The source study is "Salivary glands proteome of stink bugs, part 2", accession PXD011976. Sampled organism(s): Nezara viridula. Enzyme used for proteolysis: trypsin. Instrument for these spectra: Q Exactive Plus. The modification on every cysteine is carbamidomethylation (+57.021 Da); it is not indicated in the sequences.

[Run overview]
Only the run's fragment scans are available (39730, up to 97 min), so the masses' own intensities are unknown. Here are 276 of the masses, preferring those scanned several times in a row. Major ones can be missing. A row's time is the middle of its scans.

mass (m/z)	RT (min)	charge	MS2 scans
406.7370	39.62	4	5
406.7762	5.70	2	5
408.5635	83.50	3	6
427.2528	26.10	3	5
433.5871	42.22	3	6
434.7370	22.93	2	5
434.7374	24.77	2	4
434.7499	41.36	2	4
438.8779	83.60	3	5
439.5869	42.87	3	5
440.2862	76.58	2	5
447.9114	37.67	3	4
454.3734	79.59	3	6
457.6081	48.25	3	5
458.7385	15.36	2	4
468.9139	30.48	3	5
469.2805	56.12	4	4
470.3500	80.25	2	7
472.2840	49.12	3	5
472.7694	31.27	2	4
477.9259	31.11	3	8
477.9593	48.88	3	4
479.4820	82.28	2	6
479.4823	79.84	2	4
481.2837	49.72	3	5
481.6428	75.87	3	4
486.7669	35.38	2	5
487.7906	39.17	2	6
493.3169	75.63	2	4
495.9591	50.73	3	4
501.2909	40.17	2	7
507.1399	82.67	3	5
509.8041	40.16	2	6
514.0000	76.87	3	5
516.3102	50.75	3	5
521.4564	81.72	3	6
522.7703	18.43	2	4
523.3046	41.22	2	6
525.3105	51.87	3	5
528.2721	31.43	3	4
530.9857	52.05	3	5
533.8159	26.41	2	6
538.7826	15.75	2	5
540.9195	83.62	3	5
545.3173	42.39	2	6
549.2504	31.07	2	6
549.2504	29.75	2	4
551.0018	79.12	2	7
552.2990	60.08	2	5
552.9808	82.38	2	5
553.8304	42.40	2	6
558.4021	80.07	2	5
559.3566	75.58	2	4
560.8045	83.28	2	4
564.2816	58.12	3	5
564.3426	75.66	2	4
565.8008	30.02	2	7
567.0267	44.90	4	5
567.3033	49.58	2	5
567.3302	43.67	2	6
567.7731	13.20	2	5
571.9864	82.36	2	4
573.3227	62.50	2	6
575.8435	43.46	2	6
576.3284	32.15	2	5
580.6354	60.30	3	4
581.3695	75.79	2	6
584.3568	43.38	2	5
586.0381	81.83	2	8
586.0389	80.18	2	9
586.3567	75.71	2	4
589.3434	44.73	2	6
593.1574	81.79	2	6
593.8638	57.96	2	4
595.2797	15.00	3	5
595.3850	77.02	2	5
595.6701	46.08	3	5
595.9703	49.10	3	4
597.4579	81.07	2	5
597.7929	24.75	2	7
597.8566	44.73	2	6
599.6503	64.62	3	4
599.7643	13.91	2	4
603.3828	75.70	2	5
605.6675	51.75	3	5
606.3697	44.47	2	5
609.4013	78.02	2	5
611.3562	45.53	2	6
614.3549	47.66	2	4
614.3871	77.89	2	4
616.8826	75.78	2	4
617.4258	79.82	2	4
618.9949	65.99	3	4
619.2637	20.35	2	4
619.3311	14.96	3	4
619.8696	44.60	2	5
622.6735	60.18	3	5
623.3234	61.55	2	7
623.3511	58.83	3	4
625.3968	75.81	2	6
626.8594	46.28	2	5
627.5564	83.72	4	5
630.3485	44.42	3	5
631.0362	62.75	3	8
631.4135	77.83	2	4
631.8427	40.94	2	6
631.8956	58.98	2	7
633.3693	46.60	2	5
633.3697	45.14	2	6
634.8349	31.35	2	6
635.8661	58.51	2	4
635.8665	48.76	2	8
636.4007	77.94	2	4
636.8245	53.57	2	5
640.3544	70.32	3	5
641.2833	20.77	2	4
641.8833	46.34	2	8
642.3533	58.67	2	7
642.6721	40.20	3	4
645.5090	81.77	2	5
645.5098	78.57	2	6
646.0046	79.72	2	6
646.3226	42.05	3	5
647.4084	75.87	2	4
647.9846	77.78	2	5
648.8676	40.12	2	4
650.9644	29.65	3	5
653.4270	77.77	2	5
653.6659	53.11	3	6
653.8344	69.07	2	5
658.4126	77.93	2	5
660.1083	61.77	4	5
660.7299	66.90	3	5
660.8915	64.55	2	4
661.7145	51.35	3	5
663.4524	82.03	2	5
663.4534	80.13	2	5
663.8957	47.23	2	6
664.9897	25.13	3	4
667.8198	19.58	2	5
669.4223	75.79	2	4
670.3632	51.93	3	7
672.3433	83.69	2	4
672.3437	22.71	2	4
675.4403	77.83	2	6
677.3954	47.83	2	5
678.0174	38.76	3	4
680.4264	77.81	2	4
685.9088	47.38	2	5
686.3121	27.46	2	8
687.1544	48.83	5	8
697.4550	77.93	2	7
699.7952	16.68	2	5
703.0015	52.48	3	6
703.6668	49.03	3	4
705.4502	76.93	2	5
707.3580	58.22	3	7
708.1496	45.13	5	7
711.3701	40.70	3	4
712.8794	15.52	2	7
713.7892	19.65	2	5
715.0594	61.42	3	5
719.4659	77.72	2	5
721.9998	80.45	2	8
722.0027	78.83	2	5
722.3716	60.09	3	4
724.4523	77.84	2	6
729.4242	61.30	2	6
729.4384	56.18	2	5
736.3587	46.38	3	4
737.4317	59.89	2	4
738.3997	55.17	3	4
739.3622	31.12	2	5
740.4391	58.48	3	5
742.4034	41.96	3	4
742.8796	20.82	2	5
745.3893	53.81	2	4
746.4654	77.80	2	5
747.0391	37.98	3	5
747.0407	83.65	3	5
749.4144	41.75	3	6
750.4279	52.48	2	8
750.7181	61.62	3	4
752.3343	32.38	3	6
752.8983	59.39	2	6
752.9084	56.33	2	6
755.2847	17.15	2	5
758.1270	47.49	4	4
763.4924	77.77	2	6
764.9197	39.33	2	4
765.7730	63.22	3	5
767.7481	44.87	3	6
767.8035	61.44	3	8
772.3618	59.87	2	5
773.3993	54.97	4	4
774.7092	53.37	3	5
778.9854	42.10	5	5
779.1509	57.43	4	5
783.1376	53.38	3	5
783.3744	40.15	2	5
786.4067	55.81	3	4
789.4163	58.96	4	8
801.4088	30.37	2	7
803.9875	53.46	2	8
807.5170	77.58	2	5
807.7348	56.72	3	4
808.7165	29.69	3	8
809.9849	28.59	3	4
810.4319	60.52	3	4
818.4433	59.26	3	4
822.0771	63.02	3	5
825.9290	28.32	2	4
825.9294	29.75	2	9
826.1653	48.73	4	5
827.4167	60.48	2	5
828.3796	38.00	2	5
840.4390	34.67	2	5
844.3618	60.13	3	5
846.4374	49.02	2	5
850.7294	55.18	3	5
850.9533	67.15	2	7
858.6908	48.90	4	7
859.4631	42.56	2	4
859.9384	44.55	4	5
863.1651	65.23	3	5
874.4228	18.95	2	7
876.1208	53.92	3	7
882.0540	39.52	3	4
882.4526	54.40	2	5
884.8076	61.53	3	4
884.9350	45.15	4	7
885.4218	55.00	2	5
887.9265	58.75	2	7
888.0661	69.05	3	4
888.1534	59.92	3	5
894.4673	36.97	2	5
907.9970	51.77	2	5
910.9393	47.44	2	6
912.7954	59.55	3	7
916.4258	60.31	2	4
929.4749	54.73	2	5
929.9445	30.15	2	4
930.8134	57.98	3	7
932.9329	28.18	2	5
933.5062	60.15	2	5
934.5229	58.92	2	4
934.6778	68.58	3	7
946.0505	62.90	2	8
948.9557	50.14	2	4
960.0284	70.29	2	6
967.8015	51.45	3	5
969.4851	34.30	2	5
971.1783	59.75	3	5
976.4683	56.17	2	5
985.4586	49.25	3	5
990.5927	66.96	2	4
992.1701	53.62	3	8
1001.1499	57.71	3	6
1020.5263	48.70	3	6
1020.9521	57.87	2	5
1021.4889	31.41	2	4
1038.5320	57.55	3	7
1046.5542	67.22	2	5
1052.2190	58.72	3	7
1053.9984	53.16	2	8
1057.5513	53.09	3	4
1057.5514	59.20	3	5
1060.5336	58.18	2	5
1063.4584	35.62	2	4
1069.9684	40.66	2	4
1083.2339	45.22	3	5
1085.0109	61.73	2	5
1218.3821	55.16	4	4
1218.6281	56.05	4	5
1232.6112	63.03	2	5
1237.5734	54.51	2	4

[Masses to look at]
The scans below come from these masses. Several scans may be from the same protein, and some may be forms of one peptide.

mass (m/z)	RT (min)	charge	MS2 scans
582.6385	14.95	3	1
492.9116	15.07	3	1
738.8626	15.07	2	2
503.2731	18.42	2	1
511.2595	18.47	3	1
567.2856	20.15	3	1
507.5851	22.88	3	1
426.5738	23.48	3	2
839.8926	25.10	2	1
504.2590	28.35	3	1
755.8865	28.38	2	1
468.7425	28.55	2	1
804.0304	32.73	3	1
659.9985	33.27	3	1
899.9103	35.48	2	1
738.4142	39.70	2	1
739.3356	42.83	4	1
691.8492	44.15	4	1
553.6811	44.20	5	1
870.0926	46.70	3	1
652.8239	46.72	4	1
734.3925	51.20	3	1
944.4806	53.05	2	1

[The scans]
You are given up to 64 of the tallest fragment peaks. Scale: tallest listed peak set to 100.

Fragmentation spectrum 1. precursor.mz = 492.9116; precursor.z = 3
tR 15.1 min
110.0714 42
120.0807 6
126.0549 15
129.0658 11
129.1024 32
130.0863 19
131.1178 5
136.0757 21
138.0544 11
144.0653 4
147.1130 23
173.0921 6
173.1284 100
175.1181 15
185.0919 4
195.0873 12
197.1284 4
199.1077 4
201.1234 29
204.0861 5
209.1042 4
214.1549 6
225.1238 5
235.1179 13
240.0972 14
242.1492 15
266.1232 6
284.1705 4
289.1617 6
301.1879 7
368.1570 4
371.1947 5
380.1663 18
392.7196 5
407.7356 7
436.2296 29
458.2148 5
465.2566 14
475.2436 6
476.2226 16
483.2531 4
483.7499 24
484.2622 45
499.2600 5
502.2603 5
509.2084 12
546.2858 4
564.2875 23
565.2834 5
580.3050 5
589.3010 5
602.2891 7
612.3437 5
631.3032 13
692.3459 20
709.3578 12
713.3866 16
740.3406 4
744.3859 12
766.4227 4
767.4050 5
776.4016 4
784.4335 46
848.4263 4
First choice: LQEASQQQQFNR
Est. probability: 0.99
Protein: Spectrin alpha chain (NEZAVI_LOCUS11186, A0A9P0HHY6)
Labelled peaks: 175.1181 (y1), 289.1617 (y2), 436.2296 (y3), 564.2875 (y4), 692.3459 (y5), 242.1492 (b2), 371.1947 (b3), 225.1238 (b2-NH3), 214.1549 (a2), 120.0807 (F immonium)

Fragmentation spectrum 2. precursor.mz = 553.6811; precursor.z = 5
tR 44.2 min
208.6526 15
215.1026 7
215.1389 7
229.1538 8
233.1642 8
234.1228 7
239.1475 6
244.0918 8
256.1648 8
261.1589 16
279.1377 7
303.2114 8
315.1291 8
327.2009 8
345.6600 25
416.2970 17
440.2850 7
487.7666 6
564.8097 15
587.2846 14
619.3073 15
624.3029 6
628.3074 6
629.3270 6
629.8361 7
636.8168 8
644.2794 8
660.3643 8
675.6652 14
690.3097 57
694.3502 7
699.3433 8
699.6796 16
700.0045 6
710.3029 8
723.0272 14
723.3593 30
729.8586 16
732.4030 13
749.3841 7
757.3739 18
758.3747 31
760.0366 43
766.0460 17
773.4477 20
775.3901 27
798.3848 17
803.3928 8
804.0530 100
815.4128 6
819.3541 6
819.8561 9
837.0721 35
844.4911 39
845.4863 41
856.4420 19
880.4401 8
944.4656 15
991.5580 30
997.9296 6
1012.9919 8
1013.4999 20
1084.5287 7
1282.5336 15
First choice: IAAVDQAAHQMIEEEHFAIEDIKR
Est. probability: 0.99
Protein: Spectrin alpha chain (NEZAVI_LOCUS11186, A0A9P0HHY6)
Labelled peaks: 303.2114 (y2), 416.2970 (y3), 208.6526 (y3^2), 660.3643 (y5), 773.4477 (y6), 844.4911 (y7), 991.5580 (y8), 564.8097 (y9^2), 629.3270 (y10^2), 758.3747 (y12^2), 880.4401 (y14^2), 587.2846 (y14^3), 944.4656 (y15^2), 1012.9919 (y16^2), 675.6652 (y16^3), 699.3433 (y17^3), 723.0272 (y18^3), 804.0530 (y20^3), 837.0721 (y21^3), 256.1648 (b3), 487.7666 (y8-NH3^2), 723.3593 (b8-NH3), 215.1026 (internal-VD), 244.0918 (internal-DQ), 315.1291 (internal-DQA), 699.6796 (y17^3 iso1)
Further peaks fit a co-eluting peptide: SPSGSLDLVLPEMEGK, 3+, precursor 553.62. Ions: 690.3097 (y6), 757.3739 (b8), 803.3928 (y7), 856.4420 (b9)

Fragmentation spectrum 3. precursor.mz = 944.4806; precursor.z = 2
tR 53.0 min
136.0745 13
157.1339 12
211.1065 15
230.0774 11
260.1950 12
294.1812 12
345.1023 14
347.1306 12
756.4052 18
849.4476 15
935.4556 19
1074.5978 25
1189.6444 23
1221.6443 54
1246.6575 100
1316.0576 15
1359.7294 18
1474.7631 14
First choice: LANDDLGDSLDSVEALIK
Est. probability: 0.90
Protein: Spectrin alpha chain (NEZAVI_LOCUS11186, A0A9P0HHY6)
Labelled peaks: 260.1950 (y2), 1074.5978 (y10), 1189.6444 (y11), 1246.6575 (y12), 1359.7294 (y13), 1474.7631 (y14), 157.1339 (a2), 230.0774 (internal-ND), 345.1023 (internal-NDD)

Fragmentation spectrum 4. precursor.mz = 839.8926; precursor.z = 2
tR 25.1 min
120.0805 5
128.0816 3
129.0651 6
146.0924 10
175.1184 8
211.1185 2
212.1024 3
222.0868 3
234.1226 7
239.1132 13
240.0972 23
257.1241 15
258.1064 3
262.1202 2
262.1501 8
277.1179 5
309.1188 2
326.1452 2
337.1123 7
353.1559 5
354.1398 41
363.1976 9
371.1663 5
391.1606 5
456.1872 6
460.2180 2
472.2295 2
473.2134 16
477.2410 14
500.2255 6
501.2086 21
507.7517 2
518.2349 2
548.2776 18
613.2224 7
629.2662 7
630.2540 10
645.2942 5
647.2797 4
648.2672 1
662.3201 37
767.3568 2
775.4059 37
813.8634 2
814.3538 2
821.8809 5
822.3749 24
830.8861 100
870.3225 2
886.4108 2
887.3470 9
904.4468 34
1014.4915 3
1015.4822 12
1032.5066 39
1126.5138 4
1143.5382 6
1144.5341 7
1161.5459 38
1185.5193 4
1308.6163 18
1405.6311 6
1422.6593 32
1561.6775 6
First choice: QQNFEQELNANTSR
Est. probability: 0.99
Protein: Spectrin alpha chain (NEZAVI_LOCUS11186, A0A9P0HHY6)
Labelled peaks: 175.1184 (y1), 262.1501 (y2), 363.1976 (y3), 477.2410 (y4), 548.2776 (y5), 662.3201 (y6), 775.4059 (y7), 904.4468 (y8), 1032.5066 (y9), 1161.5459 (y10), 1308.6163 (y11), 1422.6593 (y12), 257.1241 (b2), 371.1663 (b3), 518.2349 (b4), 647.2797 (b5), 460.2180 (y4-NH3), 645.2942 (y6-NH3), 1014.4915 (y9-H2O), 1015.4822 (y9-NH3), 507.7517 (y9-H2O^2), 1143.5382 (y10-H2O), 1405.6311 (y12-NH3), 239.1132 (b2-H2O), 240.0972 (b2-NH3), 353.1559 (b3-H2O), 354.1398 (b3-NH3), 500.2255 (b4-H2O), 501.2086 (b4-NH3), 629.2662 (b5-H2O), 630.2540 (b5-NH3), 887.3470 (b7-NH3), 1185.5193 (b10-NH3), 830.8861 (prec-H2O^2), 234.1226 (internal-NF-CO), 258.1064 (internal-EQ), 262.1202 (internal-NF), 277.1179 (internal-FE), 391.1606 (internal-NFE), 120.0805 (F immonium), 1144.5341 (y10-H2O iso1)

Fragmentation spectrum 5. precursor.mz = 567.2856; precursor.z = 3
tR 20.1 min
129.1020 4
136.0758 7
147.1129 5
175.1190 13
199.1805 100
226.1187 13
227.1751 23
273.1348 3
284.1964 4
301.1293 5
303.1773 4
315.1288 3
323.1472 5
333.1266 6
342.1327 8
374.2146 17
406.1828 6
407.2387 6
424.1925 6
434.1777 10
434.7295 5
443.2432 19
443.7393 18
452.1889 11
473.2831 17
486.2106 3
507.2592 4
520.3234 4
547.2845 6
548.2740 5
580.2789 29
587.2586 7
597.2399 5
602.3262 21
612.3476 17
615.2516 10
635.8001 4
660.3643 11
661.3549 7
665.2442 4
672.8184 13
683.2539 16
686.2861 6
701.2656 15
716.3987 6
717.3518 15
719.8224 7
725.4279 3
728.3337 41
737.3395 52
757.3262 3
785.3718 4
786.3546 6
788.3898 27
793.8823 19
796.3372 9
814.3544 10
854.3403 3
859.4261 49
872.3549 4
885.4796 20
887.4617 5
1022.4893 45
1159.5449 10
First choice: LIEGQHYAADEVAQR
Est. probability: 0.99
Protein: Spectrin alpha chain (NEZAVI_LOCUS11186, A0A9P0HHY6)
Labelled peaks: 175.1190 (y1), 303.1773 (y2), 374.2146 (y3), 473.2831 (y4), 602.3262 (y5), 717.3518 (y6), 788.3898 (y7), 859.4261 (y8), 1022.4893 (y9), 1159.5449 (y10), 580.2789 (y10^2), 672.8184 (y12^2), 737.3395 (y13^2), 793.8823 (y14^2), 227.1751 (b2), 635.8001 (y11-NH3^2), 728.3337 (y13-H2O^2), 785.3718 (y14-NH3^2), 199.1805 (a2), 273.1348 (internal-HY-CO), 301.1293 (internal-HY), 315.1288 (internal-EGQ), 323.1472 (internal-GQH), 452.1889 (internal-EGQH), 486.2106 (internal-GQHY), 136.0758 (Y immonium)
Further peaks fit a co-eluting peptide: HGTCGTSIPQLSNQAK, 3+, precursor 566.95. Ions: 147.1129 (y1), 547.2845 (y5), 660.3643 (y6), 701.2656 (b7), 814.3544 (b8), 885.4796 (y8)

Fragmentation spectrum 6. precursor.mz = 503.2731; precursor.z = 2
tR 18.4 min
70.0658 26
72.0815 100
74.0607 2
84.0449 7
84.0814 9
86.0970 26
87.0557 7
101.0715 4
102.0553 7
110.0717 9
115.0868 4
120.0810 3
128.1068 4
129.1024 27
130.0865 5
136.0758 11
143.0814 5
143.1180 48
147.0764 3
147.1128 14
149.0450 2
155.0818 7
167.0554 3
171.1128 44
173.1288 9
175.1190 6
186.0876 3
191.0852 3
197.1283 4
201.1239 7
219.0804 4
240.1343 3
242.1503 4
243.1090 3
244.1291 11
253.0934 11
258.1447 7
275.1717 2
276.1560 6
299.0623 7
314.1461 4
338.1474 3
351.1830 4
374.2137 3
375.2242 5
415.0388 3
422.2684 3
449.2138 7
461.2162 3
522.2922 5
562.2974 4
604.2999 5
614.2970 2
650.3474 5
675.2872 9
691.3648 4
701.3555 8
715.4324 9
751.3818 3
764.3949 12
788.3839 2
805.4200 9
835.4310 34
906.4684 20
First choice: VAANQFVEK
Est. probability: 0.99
Protein: Spectrin alpha chain (NEZAVI_LOCUS11186, A0A9P0HHY6)
Labelled peaks: 147.1128 (y1), 276.1560 (y2), 375.2242 (y3), 522.2922 (y4), 650.3474 (y5), 764.3949 (y6), 835.4310 (y7), 906.4684 (y8), 171.1128 (b2), 242.1503 (b3), 129.1024 (y1-H2O), 130.0865 (y1-NH3), 258.1447 (y2-H2O), 614.2970 (b6-NH3), 143.1180 (a2), 115.0868 (internal-AA-CO), 143.0814 (internal-AA), 186.0876 (internal-AN), 243.1090 (internal-NQ), 314.1461 (internal-ANQ), 461.2162 (internal-ANQF), 72.0815 (V immonium), 84.0449 (E-H2O immonium), 84.0814 (K-NH3 immonium), 87.0557 (N immonium), 101.0715 (Q immonium), 102.0553 (E immonium), 120.0810 (F immonium)

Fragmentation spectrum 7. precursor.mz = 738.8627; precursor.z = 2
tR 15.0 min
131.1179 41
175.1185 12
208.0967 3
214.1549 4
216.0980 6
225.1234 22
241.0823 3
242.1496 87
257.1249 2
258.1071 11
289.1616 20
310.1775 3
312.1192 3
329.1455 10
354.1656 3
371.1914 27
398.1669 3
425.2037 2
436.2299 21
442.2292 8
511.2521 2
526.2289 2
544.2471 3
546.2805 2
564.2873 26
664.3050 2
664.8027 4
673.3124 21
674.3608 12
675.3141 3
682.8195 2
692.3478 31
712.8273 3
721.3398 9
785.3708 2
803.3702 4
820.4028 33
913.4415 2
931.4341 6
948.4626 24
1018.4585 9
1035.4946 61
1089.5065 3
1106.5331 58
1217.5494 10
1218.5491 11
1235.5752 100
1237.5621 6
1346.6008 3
The same neutral mass as scan 1, at another charge and at about the same time. Shared peaks include scan 1's b2, b3, y1, y2, y3, y4 and y5.
First choice: LQEASQQQQFNR
Est. probability: 0.99
Protein: Spectrin alpha chain (NEZAVI_LOCUS11186, A0A9P0HHY6)
Labelled peaks: 175.1185 (y1), 289.1616 (y2), 436.2299 (y3), 564.2873 (y4), 692.3478 (y5), 820.4028 (y6), 948.4626 (y7), 1035.4946 (y8), 1106.5331 (y9), 1235.5752 (y10), 242.1496 (b2), 371.1914 (b3), 442.2292 (b4), 785.3708 (b7), 913.4415 (b8), 546.2805 (y4-H2O), 675.3141 (y5-NH3), 931.4341 (y7-NH3), 1089.5065 (y9-NH3), 1218.5491 (y10-NH3), 1346.6008 (y11-NH3), 673.3124 (y11-H2O^2), 225.1234 (b2-NH3), 354.1656 (b3-NH3), 425.2037 (b4-NH3), 511.2521 (b5-H2O), 214.1549 (a2), 216.0980 (internal-SQ), 257.1249 (internal-QQ), 258.1071 (internal-QE), 329.1455 (internal-QEA)

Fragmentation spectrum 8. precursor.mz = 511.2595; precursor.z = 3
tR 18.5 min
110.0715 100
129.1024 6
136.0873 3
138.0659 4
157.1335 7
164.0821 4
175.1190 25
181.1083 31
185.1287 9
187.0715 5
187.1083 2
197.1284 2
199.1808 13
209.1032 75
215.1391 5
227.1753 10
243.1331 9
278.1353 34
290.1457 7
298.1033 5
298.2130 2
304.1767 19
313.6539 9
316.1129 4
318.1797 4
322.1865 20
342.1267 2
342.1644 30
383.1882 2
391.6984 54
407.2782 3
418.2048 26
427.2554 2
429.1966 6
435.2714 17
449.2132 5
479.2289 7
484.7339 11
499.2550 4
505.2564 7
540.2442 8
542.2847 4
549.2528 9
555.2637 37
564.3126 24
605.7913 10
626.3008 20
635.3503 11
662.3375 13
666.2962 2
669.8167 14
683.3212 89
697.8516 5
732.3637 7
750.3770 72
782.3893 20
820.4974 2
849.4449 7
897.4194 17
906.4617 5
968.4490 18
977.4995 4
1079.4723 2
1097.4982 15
First choice: HALLEADVGAHQDR
Est. probability: 0.99
Protein: Spectrin alpha chain (NEZAVI_LOCUS11186, A0A9P0HHY6)
Labelled peaks: 175.1190 (y1), 290.1457 (y2), 418.2048 (y3), 555.2637 (y4), 278.1353 (y4^2), 626.3008 (y5), 313.6539 (y5^2), 683.3212 (y6), 342.1644 (y6^2), 782.3893 (y7), 391.6984 (y7^2), 897.4194 (y8), 449.2132 (y8^2), 968.4490 (y9), 484.7339 (y9^2), 1097.4982 (y10), 549.2528 (y10^2), 605.7913 (y11^2), 662.3375 (y12^2), 697.8516 (y13^2), 209.1032 (b2), 322.1865 (b3), 435.2714 (b4), 564.3126 (b5), 635.3503 (b6), 318.1797 (b6^2), 750.3770 (b7), 849.4449 (b8), 906.4617 (b9), 977.4995 (b10), 666.2962 (y6-NH3), 383.1882 (y7-NH3^2), 540.2442 (y10-H2O^2), 304.1767 (b3-H2O), 732.3637 (b7-H2O), 181.1083 (a2), 407.2782 (a4), 505.2564 (prec-H2O^3), 157.1335 (internal-AL-CO), 185.1287 (internal-AL), 187.0715 (internal-AD), 199.1808 (internal-LL-CO), 215.1391 (internal-LE-CO), 227.1753 (internal-LL), 243.1331 (internal-LE), 298.1033 (internal-EAD-H2O), 298.2130 (internal-ALL), 316.1129 (internal-EAD), 427.2554 (internal-ALLE), 429.1966 (internal-LEAD), 110.0715 (H immonium)

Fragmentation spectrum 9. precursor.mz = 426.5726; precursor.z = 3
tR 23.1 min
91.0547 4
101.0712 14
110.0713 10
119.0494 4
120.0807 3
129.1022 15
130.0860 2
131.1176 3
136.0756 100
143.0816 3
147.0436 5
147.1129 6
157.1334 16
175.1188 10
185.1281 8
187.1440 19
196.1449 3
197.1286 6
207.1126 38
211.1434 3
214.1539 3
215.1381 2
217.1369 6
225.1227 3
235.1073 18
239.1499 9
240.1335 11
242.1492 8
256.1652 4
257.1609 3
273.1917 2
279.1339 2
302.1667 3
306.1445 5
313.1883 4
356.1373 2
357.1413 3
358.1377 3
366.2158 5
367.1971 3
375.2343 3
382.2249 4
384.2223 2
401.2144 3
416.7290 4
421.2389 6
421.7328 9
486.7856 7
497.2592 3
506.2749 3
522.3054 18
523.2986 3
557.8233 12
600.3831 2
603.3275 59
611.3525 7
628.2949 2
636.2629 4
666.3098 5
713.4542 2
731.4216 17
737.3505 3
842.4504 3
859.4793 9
First choice: YAALQKPMSIR
Est. probability: 0.99
Protein: Spectrin alpha chain (NEZAVI_LOCUS11186, A0A9P0HHY6)
Labelled peaks: 175.1188 (y1), 375.2343 (y3), 506.2749 (y4), 603.3275 (y5), 302.1667 (y5^2), 731.4216 (y6), 366.2158 (y6^2), 859.4793 (y7), 486.7856 (y8^2), 522.3054 (y9^2), 557.8233 (y10^2), 235.1073 (b2), 306.1445 (b3), 842.4504 (y7-NH3), 421.2389 (y7-H2O^2), 421.7328 (y7-NH3^2), 401.2144 (b4-H2O), 207.1126 (a2), 143.0816 (internal-AA), 157.1334 (internal-AL-CO), 185.1281 (internal-AL), 214.1539 (internal-LQ-CO), 242.1492 (internal-LQ), 256.1652 (internal-AAL), 257.1609 (internal-QK), 313.1883 (internal-ALQ), 384.2223 (internal-AALQ), 101.0712 (Q immonium), 136.0756 (Y immonium)

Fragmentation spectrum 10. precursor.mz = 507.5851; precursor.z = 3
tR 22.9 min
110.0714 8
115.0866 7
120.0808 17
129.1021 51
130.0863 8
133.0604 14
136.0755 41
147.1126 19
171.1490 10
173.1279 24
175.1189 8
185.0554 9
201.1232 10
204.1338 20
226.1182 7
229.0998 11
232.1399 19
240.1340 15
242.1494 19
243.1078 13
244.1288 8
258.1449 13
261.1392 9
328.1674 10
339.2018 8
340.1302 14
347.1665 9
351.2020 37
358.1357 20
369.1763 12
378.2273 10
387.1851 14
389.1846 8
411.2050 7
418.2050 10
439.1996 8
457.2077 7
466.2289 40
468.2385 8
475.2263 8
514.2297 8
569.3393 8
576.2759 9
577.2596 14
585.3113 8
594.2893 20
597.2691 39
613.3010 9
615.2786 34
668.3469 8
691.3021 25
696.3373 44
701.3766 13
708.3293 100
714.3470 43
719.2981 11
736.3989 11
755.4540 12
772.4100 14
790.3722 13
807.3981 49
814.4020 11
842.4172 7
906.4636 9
First choice: EKEPMVVNQDFGK
Est. probability: 0.99
Protein: Spectrin alpha chain (NEZAVI_LOCUS11186, A0A9P0HHY6)
Labelled peaks: 147.1126 (y1), 204.1338 (y2), 351.2020 (y3), 466.2289 (y4), 594.2893 (y5), 708.3293 (y6), 807.3981 (y7), 906.4636 (y8), 258.1449 (b2), 387.1851 (b3), 615.2786 (b5), 714.3470 (b6), 129.1021 (y1-H2O), 130.0863 (y1-NH3), 576.2759 (y5-H2O), 577.2596 (y5-NH3), 691.3021 (y6-NH3), 790.3722 (y7-NH3), 240.1340 (b2-H2O), 369.1763 (b3-H2O), 597.2691 (b5-H2O), 696.3373 (b6-H2O), 229.0998 (internal-PM), 243.1078 (internal-NQ), 328.1674 (internal-PMV), 358.1357 (internal-NQD), 457.2077 (internal-EPMV), 120.0808 (F immonium)

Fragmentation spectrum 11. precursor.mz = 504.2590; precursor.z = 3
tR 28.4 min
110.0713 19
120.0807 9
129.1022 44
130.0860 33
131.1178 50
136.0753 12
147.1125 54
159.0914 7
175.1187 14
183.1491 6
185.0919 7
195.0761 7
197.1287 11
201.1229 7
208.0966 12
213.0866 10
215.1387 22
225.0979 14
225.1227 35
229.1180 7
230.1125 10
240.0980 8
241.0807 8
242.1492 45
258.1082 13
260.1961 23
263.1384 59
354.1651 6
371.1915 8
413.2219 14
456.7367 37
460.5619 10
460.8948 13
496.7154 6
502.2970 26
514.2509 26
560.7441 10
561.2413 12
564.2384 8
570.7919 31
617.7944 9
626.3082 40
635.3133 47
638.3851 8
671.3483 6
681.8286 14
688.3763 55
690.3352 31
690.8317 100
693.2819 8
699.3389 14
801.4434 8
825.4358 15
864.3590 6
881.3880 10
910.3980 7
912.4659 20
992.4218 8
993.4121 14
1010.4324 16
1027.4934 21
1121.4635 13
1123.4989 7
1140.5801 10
First choice: IQELDSHWNQLK
Est. probability: 0.99
Protein: Spectrin alpha chain (NEZAVI_LOCUS11186, A0A9P0HHY6)
Labelled peaks: 147.1125 (y1), 260.1961 (y2), 502.2970 (y4), 688.3763 (y5), 825.4358 (y6), 413.2219 (y6^2), 912.4659 (y7), 456.7367 (y7^2), 1027.4934 (y8), 514.2509 (y8^2), 1140.5801 (y9), 570.7919 (y9^2), 635.3133 (y10^2), 699.3389 (y11^2), 242.1492 (b2), 371.1915 (b3), 129.1022 (y1-H2O), 130.0860 (y1-NH3), 671.3483 (y5-NH3), 626.3082 (y10-H2O^2), 690.3352 (y11-H2O^2), 690.8317 (y11-NH3^2), 225.1227 (b2-NH3), 354.1651 (b3-NH3), 201.1229 (internal-LD-CO), 225.0979 (internal-SH), 229.1180 (internal-LD), 230.1125 (internal-QE-CO), 240.0980 (internal-QE-H2O), 258.1082 (internal-QE), 110.0713 (H immonium), 159.0914 (W immonium)

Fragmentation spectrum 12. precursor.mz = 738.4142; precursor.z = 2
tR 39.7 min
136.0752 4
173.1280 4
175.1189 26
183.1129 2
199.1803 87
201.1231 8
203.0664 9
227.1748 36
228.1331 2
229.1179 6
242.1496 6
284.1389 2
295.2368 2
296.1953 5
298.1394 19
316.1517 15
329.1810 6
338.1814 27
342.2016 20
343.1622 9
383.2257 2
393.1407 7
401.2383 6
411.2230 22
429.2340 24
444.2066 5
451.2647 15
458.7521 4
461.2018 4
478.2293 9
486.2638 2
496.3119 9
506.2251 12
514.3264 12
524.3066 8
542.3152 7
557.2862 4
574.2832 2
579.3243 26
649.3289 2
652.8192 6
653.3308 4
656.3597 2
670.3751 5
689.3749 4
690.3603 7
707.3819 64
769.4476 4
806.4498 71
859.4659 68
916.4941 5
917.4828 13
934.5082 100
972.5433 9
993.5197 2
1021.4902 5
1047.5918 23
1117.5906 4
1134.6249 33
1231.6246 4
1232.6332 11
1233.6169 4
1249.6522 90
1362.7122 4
First choice: LLDSLQVQQLYR
Est. probability: 0.99
Protein: Spectrin alpha chain (NEZAVI_LOCUS11186, A0A9P0HHY6)
Labelled peaks: 175.1189 (y1), 338.1814 (y2), 451.2647 (y3), 579.3243 (y4), 707.3819 (y5), 806.4498 (y6), 934.5082 (y7), 1047.5918 (y8), 1134.6249 (y9), 1249.6522 (y10), 227.1748 (b2), 342.2016 (b3), 429.2340 (b4), 542.3152 (b5), 670.3751 (b6), 769.4476 (b7), 690.3603 (y5-NH3), 917.4828 (y7-NH3), 1117.5906 (y9-NH3), 1232.6332 (y10-NH3), 411.2230 (b4-H2O), 199.1803 (a2), 401.2383 (a4), 514.3264 (a5), 173.1280 (internal-SL-CO), 183.1129 (internal-SL-H2O), 201.1231 (internal-SL), 203.0664 (internal-DS), 228.1331 (internal-QV), 229.1179 (internal-LD), 242.1496 (internal-LQ), 298.1394 (internal-LDS-H2O), 316.1517 (internal-LDS), 329.1810 (internal-SLQ), 444.2066 (internal-DSLQ), 136.0752 (Y immonium)

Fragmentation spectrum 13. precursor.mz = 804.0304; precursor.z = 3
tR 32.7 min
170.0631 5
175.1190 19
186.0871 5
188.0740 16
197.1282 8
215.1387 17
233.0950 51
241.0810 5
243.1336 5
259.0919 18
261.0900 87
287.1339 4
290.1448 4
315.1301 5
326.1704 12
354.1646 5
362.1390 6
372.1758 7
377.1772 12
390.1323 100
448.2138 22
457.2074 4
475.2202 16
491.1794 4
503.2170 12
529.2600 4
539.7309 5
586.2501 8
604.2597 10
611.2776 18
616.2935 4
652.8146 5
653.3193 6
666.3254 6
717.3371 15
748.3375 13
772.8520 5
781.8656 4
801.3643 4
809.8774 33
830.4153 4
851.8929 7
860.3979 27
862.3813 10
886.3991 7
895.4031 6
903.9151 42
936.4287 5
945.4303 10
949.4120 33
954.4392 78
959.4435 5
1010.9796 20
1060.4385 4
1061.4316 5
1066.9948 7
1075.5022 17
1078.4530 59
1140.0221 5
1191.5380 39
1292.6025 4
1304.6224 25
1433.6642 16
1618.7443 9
First choice: MEEITSTGQELIESNHYASDR
Est. probability: 0.99
Protein: Spectrin alpha chain (NEZAVI_LOCUS11186, A0A9P0HHY6)
Labelled peaks: 175.1190 (y1), 290.1448 (y2), 377.1772 (y3), 448.2138 (y4), 611.2776 (y5), 748.3375 (y6), 862.3813 (y7), 949.4120 (y8), 1078.4530 (y9), 539.7309 (y9^2), 1191.5380 (y10), 1304.6224 (y11), 652.8146 (y11^2), 1433.6642 (y12), 717.3371 (y12^2), 1618.7443 (y14), 809.8774 (y14^2), 860.3979 (y15^2), 903.9151 (y16^2), 954.4392 (y17^2), 1010.9796 (y18^2), 1075.5022 (y19^2), 1140.0221 (y20^2), 261.0900 (b2), 390.1323 (b3), 503.2170 (b4), 604.2597 (b5), 1060.4385 (y9-H2O), 1061.4316 (y9-NH3), 772.8520 (y13-NH3^2), 801.3643 (y14-NH3^2), 851.8929 (y15-NH3^2), 895.4031 (y16-NH3^2), 945.4303 (y17-H2O^2), 1066.9948 (y19-NH3^2), 586.2501 (b5-H2O), 233.0950 (a2), 362.1390 (a3), 475.2202 (a4), 186.0871 (internal-GQ), 197.1282 (internal-IT-H2O), 215.1387 (internal-IT), 241.0810 (internal-EE-H2O), 243.1336 (internal-EI), 259.0919 (internal-EE), 287.1339 (internal-TGQ), 315.1301 (internal-GQE), 354.1646 (internal-EEI-H2O), 372.1758 (internal-EEI), 653.3193 (y11^2 iso1)

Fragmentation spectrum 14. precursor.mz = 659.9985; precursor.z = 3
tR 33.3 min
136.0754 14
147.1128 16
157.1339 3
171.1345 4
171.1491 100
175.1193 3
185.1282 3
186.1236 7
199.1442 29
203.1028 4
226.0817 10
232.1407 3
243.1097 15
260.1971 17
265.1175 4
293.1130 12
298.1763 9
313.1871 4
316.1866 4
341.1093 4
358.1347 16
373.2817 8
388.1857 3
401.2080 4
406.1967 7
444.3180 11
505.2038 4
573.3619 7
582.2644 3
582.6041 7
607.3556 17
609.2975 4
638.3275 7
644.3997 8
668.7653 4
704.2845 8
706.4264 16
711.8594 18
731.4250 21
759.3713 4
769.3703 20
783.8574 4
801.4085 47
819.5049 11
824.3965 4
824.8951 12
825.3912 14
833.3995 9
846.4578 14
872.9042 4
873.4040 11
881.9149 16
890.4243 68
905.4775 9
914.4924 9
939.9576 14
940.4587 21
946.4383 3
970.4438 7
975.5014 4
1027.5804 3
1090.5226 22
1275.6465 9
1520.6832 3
First choice: VVNQDFGKDEDSAEALLK
Est. probability: 0.99
Protein: Spectrin alpha chain (NEZAVI_LOCUS11186, A0A9P0HHY6)
Labelled peaks: 147.1128 (y1), 260.1971 (y2), 373.2817 (y3), 444.3180 (y4), 573.3619 (y5), 644.3997 (y6), 731.4250 (y7), 846.4578 (y8), 975.5014 (y9), 1090.5226 (y10), 1275.6465 (y12), 638.3275 (y12^2), 711.8594 (y13^2), 769.3703 (y14^2), 833.3995 (y15^2), 890.4243 (y16^2), 939.9576 (y17^2), 199.1442 (b2), 313.1871 (b3), 824.3965 (y15-H2O^2), 824.8951 (y15-NH3^2), 881.9149 (y16-NH3^2), 171.1491 (a2), 157.1339 (internal-AL-CO), 185.1282 (internal-AL), 186.1236 (internal-GK), 243.1097 (internal-NQ), 358.1347 (internal-NQD), 505.2038 (internal-NQDF), 825.3912 (y15-NH3^2 iso1), 940.4587 (y17^2 iso1)

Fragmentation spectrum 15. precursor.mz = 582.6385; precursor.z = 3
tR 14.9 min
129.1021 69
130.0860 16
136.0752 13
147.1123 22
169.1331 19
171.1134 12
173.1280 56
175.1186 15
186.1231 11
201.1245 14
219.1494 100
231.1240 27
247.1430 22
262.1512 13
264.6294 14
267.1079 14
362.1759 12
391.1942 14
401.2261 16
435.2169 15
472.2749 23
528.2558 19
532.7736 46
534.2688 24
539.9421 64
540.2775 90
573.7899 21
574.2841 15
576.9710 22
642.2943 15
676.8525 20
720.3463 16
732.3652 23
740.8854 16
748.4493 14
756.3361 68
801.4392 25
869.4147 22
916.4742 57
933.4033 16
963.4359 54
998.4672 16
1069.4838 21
First choice: KHQAVLAEINNHESR
Est. probability: 0.99
Protein: Spectrin alpha chain (NEZAVI_LOCUS11186, A0A9P0HHY6)
Labelled peaks: 175.1186 (y1), 262.1512 (y2), 391.1942 (y3), 528.2558 (y4), 264.6294 (y4^2), 642.2943 (y5), 756.3361 (y6), 869.4147 (y7), 435.2169 (y7^2), 998.4672 (y8), 1069.4838 (y9), 676.8525 (y12^2), 740.8854 (y13^2), 539.9421 (y14^3), 748.4493 (b7), 732.3652 (y13-NH3^2), 576.9710 (prec-NH3^3), 540.2775 (y14^3 iso1)

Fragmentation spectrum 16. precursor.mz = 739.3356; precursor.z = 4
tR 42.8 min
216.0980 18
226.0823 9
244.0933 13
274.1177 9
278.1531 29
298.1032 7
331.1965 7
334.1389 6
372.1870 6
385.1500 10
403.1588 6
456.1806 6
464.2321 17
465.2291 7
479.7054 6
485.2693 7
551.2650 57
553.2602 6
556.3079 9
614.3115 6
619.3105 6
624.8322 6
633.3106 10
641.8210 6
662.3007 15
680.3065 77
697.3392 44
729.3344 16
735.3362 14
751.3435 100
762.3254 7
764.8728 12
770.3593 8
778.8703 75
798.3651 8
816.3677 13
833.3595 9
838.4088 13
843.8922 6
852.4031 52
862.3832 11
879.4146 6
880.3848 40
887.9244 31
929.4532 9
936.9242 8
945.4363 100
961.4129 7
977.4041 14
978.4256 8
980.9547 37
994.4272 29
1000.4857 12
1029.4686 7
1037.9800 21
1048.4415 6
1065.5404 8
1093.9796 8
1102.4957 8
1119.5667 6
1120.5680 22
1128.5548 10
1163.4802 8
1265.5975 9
First choice: KQDLEDSLQAHQYFADANEAESWMK
Est. probability: 0.99
Protein: Spectrin alpha chain (NEZAVI_LOCUS11186, A0A9P0HHY6)
Labelled peaks: 278.1531 (y2), 464.2321 (y3), 551.2650 (y4), 680.3065 (y5), 751.3435 (y6), 880.3848 (y7), 994.4272 (y8), 372.1870 (b3), 485.2693 (b4), 614.3115 (b5), 729.3344 (b6), 816.3677 (b7), 929.4532 (b8), 465.2291 (b8^2), 1128.5548 (b10), 1265.5975 (b11), 633.3106 (b11^2), 697.3392 (b12^2), 778.8703 (b13^2), 852.4031 (b14^2), 887.9244 (b15^2), 945.4363 (b16^2), 980.9547 (b17^2), 1037.9800 (b18^2), 1102.4957 (b19^2), 735.3362 (b19^3), 662.3007 (y5-H2O), 862.3832 (y7-H2O), 977.4041 (y8-NH3), 1048.4415 (y9-NH3), 798.3651 (b7-H2O), 770.3593 (b13-NH3^2), 843.8922 (b14-NH3^2), 879.4146 (b15-NH3^2), 936.9242 (b16-NH3^2), 1029.4686 (b18-NH3^2), 1093.9796 (b19-NH3^2), 216.0980 (internal-QD-CO), 244.0933 (internal-QD), 274.1177 (internal-SW), 334.1389 (internal-FAD), 385.1500 (internal-ESW-H2O), 403.1588 (internal-ESW)

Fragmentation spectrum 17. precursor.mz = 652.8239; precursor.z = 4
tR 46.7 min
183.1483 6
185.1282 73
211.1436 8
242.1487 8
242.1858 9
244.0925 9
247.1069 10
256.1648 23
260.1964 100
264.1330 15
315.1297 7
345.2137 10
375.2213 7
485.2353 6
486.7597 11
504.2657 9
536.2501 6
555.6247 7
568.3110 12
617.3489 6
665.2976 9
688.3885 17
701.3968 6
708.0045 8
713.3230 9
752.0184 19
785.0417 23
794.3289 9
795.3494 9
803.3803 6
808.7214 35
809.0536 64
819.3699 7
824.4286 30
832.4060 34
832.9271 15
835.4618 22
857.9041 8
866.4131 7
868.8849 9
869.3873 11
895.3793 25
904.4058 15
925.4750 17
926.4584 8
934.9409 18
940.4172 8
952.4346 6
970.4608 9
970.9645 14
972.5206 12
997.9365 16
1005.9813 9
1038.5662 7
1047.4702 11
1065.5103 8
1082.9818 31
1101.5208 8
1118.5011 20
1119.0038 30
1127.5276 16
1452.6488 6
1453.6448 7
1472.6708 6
Relative to scan 2, the neutral mass is about 156.10 Da lighter. Shared peaks include scan 2's b3. Moved by the same mass: that scan's y3 to 260.1964 (y2 here), y5 to 504.2657 (y4 here), y6 to 617.3489 (y5 here), y7 to 688.3885 (y6 here), y8 to 835.4618 (y7 here).
First choice: IAAVDQAAHQMIEEEHFAIEDIK
Est. probability: 0.99
Protein: Spectrin alpha chain (NEZAVI_LOCUS11186, A0A9P0HHY6)
Labelled peaks: 260.1964 (y2), 375.2213 (y3), 504.2657 (y4), 617.3489 (y5), 688.3885 (y6), 835.4618 (y7), 972.5206 (y8), 486.7597 (y8^2), 866.4131 (y14^2), 934.9409 (y15^2), 970.4608 (y16^2), 1005.9813 (y17^2), 1127.5276 (y19^2), 752.0184 (y19^3), 785.0417 (y20^3), 808.7214 (y21^3), 832.4060 (y22^3), 185.1282 (b2), 256.1648 (b3), 242.1858 (y2-H2O), 857.9041 (y14-NH3^2), 1119.0038 (y19-NH3^2), 952.4346 (b17-NH3^2), 242.1487 (internal-AAV), 244.0925 (internal-DQ), 315.1297 (internal-DQA), 809.0536 (y21^3 iso1), 970.9645 (y16^2 iso1)

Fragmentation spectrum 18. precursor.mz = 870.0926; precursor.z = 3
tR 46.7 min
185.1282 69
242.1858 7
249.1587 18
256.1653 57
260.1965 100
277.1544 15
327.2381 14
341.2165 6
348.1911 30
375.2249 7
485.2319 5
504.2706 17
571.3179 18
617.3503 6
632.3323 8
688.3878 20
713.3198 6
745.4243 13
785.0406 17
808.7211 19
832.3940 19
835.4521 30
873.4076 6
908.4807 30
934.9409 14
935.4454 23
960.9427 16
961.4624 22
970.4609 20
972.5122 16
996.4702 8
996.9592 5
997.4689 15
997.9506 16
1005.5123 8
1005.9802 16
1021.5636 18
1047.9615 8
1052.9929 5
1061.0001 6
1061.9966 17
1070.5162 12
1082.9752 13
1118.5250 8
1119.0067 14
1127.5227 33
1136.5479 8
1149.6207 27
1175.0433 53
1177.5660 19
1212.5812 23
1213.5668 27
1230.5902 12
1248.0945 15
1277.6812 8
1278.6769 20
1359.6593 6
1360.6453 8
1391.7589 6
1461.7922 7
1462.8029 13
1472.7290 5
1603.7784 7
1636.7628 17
The same neutral mass as scan 17, in a different charge state and at about the same time. Shared peaks include that scan's y8, y15^2, y16^2, y17^2, y19^2, y20^3, y21^3 and y22^3.
First choice: IAAVDQAAHQMIEEEHFAIEDIK
Est. probability: 0.99
Protein: Spectrin alpha chain (NEZAVI_LOCUS11186, A0A9P0HHY6)
Labelled peaks: 260.1965 (y2), 375.2249 (y3), 504.2706 (y4), 617.3503 (y5), 688.3878 (y6), 835.4521 (y7), 972.5122 (y8), 1230.5902 (y10), 1359.6593 (y11), 1472.7290 (y12), 1603.7784 (y13), 934.9409 (y15^2), 970.4609 (y16^2), 1005.9802 (y17^2), 1127.5227 (y19^2), 785.0406 (y20^3), 1212.5812 (y21^2), 808.7211 (y21^3), 1248.0945 (y22^2), 832.3940 (y22^3), 185.1282 (b2), 256.1653 (b3), 1005.5123 (b10), 1136.5479 (b11), 1636.7628 (b15), 960.9427 (b17^2), 996.4702 (b18^2), 1052.9929 (b19^2), 1175.0433 (b21^2), 242.1858 (y2-H2O), 1213.5668 (y10-NH3), 961.4624 (y16-H2O^2), 997.4689 (y17-NH3^2), 1061.0001 (y18-H2O^2), 1119.0067 (y19-NH3^2), 1118.5250 (b11-H2O), 1360.6453 (b13-H2O), 935.4454 (y15^2 iso1)

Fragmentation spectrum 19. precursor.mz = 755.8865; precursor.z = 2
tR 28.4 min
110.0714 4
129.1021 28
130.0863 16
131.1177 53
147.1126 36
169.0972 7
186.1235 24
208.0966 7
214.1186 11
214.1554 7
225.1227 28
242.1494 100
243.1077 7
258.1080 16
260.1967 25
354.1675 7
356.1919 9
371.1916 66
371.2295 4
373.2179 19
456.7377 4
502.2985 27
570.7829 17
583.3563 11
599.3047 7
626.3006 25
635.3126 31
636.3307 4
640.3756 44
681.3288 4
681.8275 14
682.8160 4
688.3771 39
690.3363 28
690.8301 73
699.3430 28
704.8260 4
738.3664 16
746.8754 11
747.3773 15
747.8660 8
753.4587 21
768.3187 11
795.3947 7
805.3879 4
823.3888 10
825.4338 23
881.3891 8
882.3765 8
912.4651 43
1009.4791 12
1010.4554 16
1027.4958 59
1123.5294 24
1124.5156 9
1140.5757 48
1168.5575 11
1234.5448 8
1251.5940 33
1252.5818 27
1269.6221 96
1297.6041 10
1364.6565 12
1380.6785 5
Same neutral mass as scan 11, at another charge and at about the same time. The peaks in common include that scan's y5, y6, y7, y7^2, y8, y9, y10^2 and y11^2.
First choice: IQELDSHWNQLK
Est. probability: 0.99
Protein: Spectrin alpha chain (NEZAVI_LOCUS11186, A0A9P0HHY6)
Labelled peaks: 147.1126 (y1), 260.1967 (y2), 502.2985 (y4), 688.3771 (y5), 825.4338 (y6), 912.4651 (y7), 456.7377 (y7^2), 1027.4958 (y8), 1140.5757 (y9), 1269.6221 (y10), 635.3126 (y10^2), 699.3430 (y11^2), 242.1494 (b2), 371.1916 (b3), 599.3047 (b5), 823.3888 (b7), 1009.4791 (b8), 1364.6565 (b11), 129.1021 (y1-H2O), 130.0863 (y1-NH3), 371.2295 (y3-NH3), 1010.4554 (y8-NH3), 1252.5818 (y10-NH3), 690.3363 (y11-H2O^2), 690.8301 (y11-NH3^2), 225.1227 (b2-NH3), 354.1675 (b3-NH3), 805.3879 (b7-H2O), 1234.5448 (b10-NH3), 214.1554 (a2), 795.3947 (a7), 746.8754 (prec-H2O^2), 747.3773 (prec-NH3^2), 243.1077 (internal-NQ), 258.1080 (internal-QE), 356.1919 (internal-NQL), 110.0714 (H immonium)

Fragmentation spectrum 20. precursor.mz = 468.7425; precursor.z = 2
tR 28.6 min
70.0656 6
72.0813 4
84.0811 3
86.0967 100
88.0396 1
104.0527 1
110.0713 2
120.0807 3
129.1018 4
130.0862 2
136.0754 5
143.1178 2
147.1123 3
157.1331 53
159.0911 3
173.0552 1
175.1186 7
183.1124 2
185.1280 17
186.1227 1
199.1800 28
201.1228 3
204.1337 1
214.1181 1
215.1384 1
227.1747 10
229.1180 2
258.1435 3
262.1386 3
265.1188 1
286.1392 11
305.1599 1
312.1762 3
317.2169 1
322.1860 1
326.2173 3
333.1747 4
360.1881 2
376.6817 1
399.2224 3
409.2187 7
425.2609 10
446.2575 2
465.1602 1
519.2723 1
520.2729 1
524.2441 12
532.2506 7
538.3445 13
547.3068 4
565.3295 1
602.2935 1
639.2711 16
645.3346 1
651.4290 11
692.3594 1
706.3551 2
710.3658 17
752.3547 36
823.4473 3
First choice: AILDDSFR
Est. probability: 0.99
Protein: Spectrin alpha chain (NEZAVI_LOCUS11186, A0A9P0HHY6)
Labelled peaks: 175.1186 (y1), 322.1860 (y2), 409.2187 (y3), 524.2441 (y4), 639.2711 (y5), 752.3547 (y6), 376.6817 (y6^2), 185.1280 (b2), 305.1599 (y2-NH3), 157.1331 (a2), 201.1228 (internal-LD-CO), 229.1180 (internal-LD), 465.1602 (internal-DDSF), 86.0967 (L/I immonium), 88.0396 (D immonium), 120.0807 (F immonium)
Further peaks fit a co-eluting peptide: LLYTLADK, 2+, precursor 468.77. Ions: 147.1123 (y1), 227.1747 (b2), 262.1386 (y2), 333.1747 (y3), 446.2575 (y4), 547.3068 (y5), 710.3658 (y6)

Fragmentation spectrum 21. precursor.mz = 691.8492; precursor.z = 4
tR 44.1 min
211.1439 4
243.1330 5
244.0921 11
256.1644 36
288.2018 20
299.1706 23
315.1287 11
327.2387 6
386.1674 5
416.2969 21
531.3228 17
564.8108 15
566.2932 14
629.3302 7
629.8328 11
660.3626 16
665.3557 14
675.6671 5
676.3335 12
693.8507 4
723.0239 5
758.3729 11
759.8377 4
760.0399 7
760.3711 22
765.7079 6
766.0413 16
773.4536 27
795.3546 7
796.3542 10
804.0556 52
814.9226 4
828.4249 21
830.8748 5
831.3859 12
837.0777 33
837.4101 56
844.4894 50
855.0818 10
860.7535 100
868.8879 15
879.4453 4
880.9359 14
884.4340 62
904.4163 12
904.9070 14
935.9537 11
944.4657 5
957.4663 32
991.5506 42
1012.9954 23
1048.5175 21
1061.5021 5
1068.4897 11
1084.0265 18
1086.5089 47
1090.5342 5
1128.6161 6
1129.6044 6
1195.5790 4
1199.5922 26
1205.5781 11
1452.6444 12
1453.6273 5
Same neutral mass as scan 2, in a different charge state and at about the same time. The peaks in common include that scan's y10^2, y12^2, y15^2, y16^2, y16^3, y18^3, y20^3 and y21^3.
First choice: IAAVDQAAHQMIEEEHFAIEDIKR
Est. probability: 0.99
Protein: Spectrin alpha chain (NEZAVI_LOCUS11186, A0A9P0HHY6)
Labelled peaks: 416.2969 (y3), 531.3228 (y4), 660.3626 (y5), 773.4536 (y6), 844.4894 (y7), 991.5506 (y8), 1128.6161 (y9), 564.8108 (y9^2), 629.3302 (y10^2), 693.8507 (y11^2), 758.3729 (y12^2), 814.9226 (y13^2), 944.4657 (y15^2), 1012.9954 (y16^2), 675.6671 (y16^3), 1048.5175 (y17^2), 1084.0265 (y18^2), 723.0239 (y18^3), 765.7079 (y19^3), 1205.5781 (y20^2), 804.0556 (y20^3), 837.0777 (y21^3), 860.7535 (y22^3), 884.4340 (y23^3), 256.1644 (b3), 935.9537 (y15-NH3^2), 243.1330 (internal-IE), 244.0921 (internal-DQ), 315.1287 (internal-DQA), 386.1674 (internal-DQAA), 766.0413 (y19^3 iso1), 837.4101 (y21^3 iso1)

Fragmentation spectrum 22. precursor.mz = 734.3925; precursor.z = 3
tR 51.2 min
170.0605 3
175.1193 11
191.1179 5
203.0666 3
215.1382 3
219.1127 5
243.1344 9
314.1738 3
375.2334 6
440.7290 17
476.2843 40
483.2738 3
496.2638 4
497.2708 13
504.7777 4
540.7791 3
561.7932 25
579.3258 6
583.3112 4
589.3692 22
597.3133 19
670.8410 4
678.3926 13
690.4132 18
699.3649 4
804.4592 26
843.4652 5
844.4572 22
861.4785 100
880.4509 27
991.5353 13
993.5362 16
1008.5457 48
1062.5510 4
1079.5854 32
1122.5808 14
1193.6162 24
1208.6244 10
First choice: KHEALVSDLEAFGNTITSLR
Est. probability: 0.99
Protein: Spectrin alpha chain (NEZAVI_LOCUS11186, A0A9P0HHY6)
Labelled peaks: 175.1193 (y1), 375.2334 (y3), 476.2843 (y4), 589.3692 (y5), 690.4132 (y6), 804.4592 (y7), 861.4785 (y8), 1008.5457 (y9), 504.7777 (y9^2), 1079.5854 (y10), 1208.6244 (y11), 579.3258 (b5), 678.3926 (b6), 880.4509 (b8), 440.7290 (b8^2), 993.5362 (b9), 497.2708 (b9^2), 1122.5808 (b10), 561.7932 (b10^2), 1193.6162 (b11), 597.3133 (b11^2), 670.8410 (b12^2), 699.3649 (b13^2), 843.4652 (y8-H2O), 844.4572 (y8-NH3), 496.2638 (y9-NH3^2), 1062.5510 (y10-NH3), 191.1179 (internal-AF-CO), 203.0666 (internal-SD), 215.1382 (internal-TI), 219.1127 (internal-AF), 243.1344 (internal-LE), 314.1738 (internal-EAL)

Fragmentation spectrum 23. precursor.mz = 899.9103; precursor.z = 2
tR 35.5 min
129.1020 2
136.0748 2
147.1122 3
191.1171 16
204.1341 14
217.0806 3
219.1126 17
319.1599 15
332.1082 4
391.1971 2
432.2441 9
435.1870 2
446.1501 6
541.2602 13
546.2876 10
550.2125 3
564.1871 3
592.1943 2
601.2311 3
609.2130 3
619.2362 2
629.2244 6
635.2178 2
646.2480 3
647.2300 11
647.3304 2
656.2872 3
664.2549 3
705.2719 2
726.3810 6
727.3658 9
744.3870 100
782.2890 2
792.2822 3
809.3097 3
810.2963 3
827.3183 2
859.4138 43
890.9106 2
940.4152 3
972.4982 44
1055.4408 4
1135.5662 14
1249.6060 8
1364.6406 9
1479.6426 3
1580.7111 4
First choice: FATDDNYLDPTNLN(deam)GK
Est. probability: 0.99
Protein: Spectrin alpha chain (NEZAVI_LOCUS11186, A0A9P0HHY6)
Labelled peaks: 147.1122 (y1), 204.1341 (y2), 319.1599 (y3), 432.2441 (y4), 546.2876 (y5), 647.3304 (y6), 744.3870 (y7), 859.4138 (y8), 972.4982 (y9), 1135.5662 (y10), 1249.6060 (y11), 1364.6406 (y12), 1479.6426 (y13), 1580.7111 (y14), 219.1126 (b2), 435.1870 (b4), 550.2125 (b5), 664.2549 (b6), 827.3183 (b7), 1055.4408 (b9), 129.1020 (y1-H2O), 726.3810 (y7-H2O), 727.3658 (y7-NH3), 646.2480 (b6-H2O), 647.2300 (b6-NH3), 809.3097 (b7-H2O), 810.2963 (b7-NH3), 191.1171 (a2), 890.9106 (prec-H2O^2), 217.0806 (internal-TD), 332.1082 (internal-TDD), 391.1971 (internal-NYL), 446.1501 (internal-TDDN), 541.2602 (internal-PTNLN(deam)), 136.0748 (Y immonium)

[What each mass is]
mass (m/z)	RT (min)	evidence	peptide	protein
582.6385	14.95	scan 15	KHQAVLAEINNHESR	Spectrin alpha chain (A0A9P0HHY6)
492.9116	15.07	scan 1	LQEASQQQQFNR	Spectrin alpha chain (A0A9P0HHY6)
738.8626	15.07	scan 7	LQEASQQQQFNR	Spectrin alpha chain (A0A9P0HHY6)
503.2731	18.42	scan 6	VAANQFVEK	Spectrin alpha chain (A0A9P0HHY6)
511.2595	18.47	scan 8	HALLEADVGAHQDR	Spectrin alpha chain (A0A9P0HHY6)
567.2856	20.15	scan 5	LIEGQHYAADEVAQR	Spectrin alpha chain (A0A9P0HHY6)
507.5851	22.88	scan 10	EKEPMVVNQDFGK	Spectrin alpha chain (A0A9P0HHY6)
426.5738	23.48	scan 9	YAALQKPMSIR	Spectrin alpha chain (A0A9P0HHY6)
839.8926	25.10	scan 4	QQNFEQELNANTSR	Spectrin alpha chain (A0A9P0HHY6)
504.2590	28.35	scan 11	IQELDSHWNQLK	Spectrin alpha chain (A0A9P0HHY6)
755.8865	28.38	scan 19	IQELDSHWNQLK	Spectrin alpha chain (A0A9P0HHY6)
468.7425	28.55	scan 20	AILDDSFR	Spectrin alpha chain (A0A9P0HHY6)
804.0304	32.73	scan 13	MEEITSTGQELIESNHYASDR	Spectrin alpha chain (A0A9P0HHY6)
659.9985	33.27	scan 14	VVNQDFGKDEDSAEALLK	Spectrin alpha chain (A0A9P0HHY6)
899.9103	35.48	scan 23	FATDDNYLDPTNLN(deam)GK	Spectrin alpha chain (A0A9P0HHY6)
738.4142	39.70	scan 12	LLDSLQVQQLYR	Spectrin alpha chain (A0A9P0HHY6)
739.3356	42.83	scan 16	KQDLEDSLQAHQYFADANEAESWMK	Spectrin alpha chain (A0A9P0HHY6)
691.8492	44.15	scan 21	IAAVDQAAHQMIEEEHFAIEDIKR	Spectrin alpha chain (A0A9P0HHY6)
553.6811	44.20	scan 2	IAAVDQAAHQMIEEEHFAIEDIKR	Spectrin alpha chain (A0A9P0HHY6)
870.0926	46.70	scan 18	IAAVDQAAHQMIEEEHFAIEDIK	Spectrin alpha chain (A0A9P0HHY6)
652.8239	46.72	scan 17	IAAVDQAAHQMIEEEHFAIEDIK	Spectrin alpha chain (A0A9P0HHY6)
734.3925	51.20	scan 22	KHEALVSDLEAFGNTITSLR	Spectrin alpha chain (A0A9P0HHY6)
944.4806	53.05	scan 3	LANDDLGDSLDSVEALIK	Spectrin alpha chain (A0A9P0HHY6)

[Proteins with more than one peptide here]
- Scans 1, 2, 3, 4, 5, 6, 7, 8, 9, 10, 11, 12, 13, 14, 15, 16, 17, 18, 19, 20, 21, 22 and 23: 19 peptides of Spectrin alpha chain (NEZAVI_LOCUS11186, A0A9P0HHY6). These scans cover residues 493-510, 536-550, 570-577, 598-613, 617-651, 677-688, 723-736, 742-750, 769-779, 783-794, 828-866, 868-879 and 886-953 of its 2422 residues.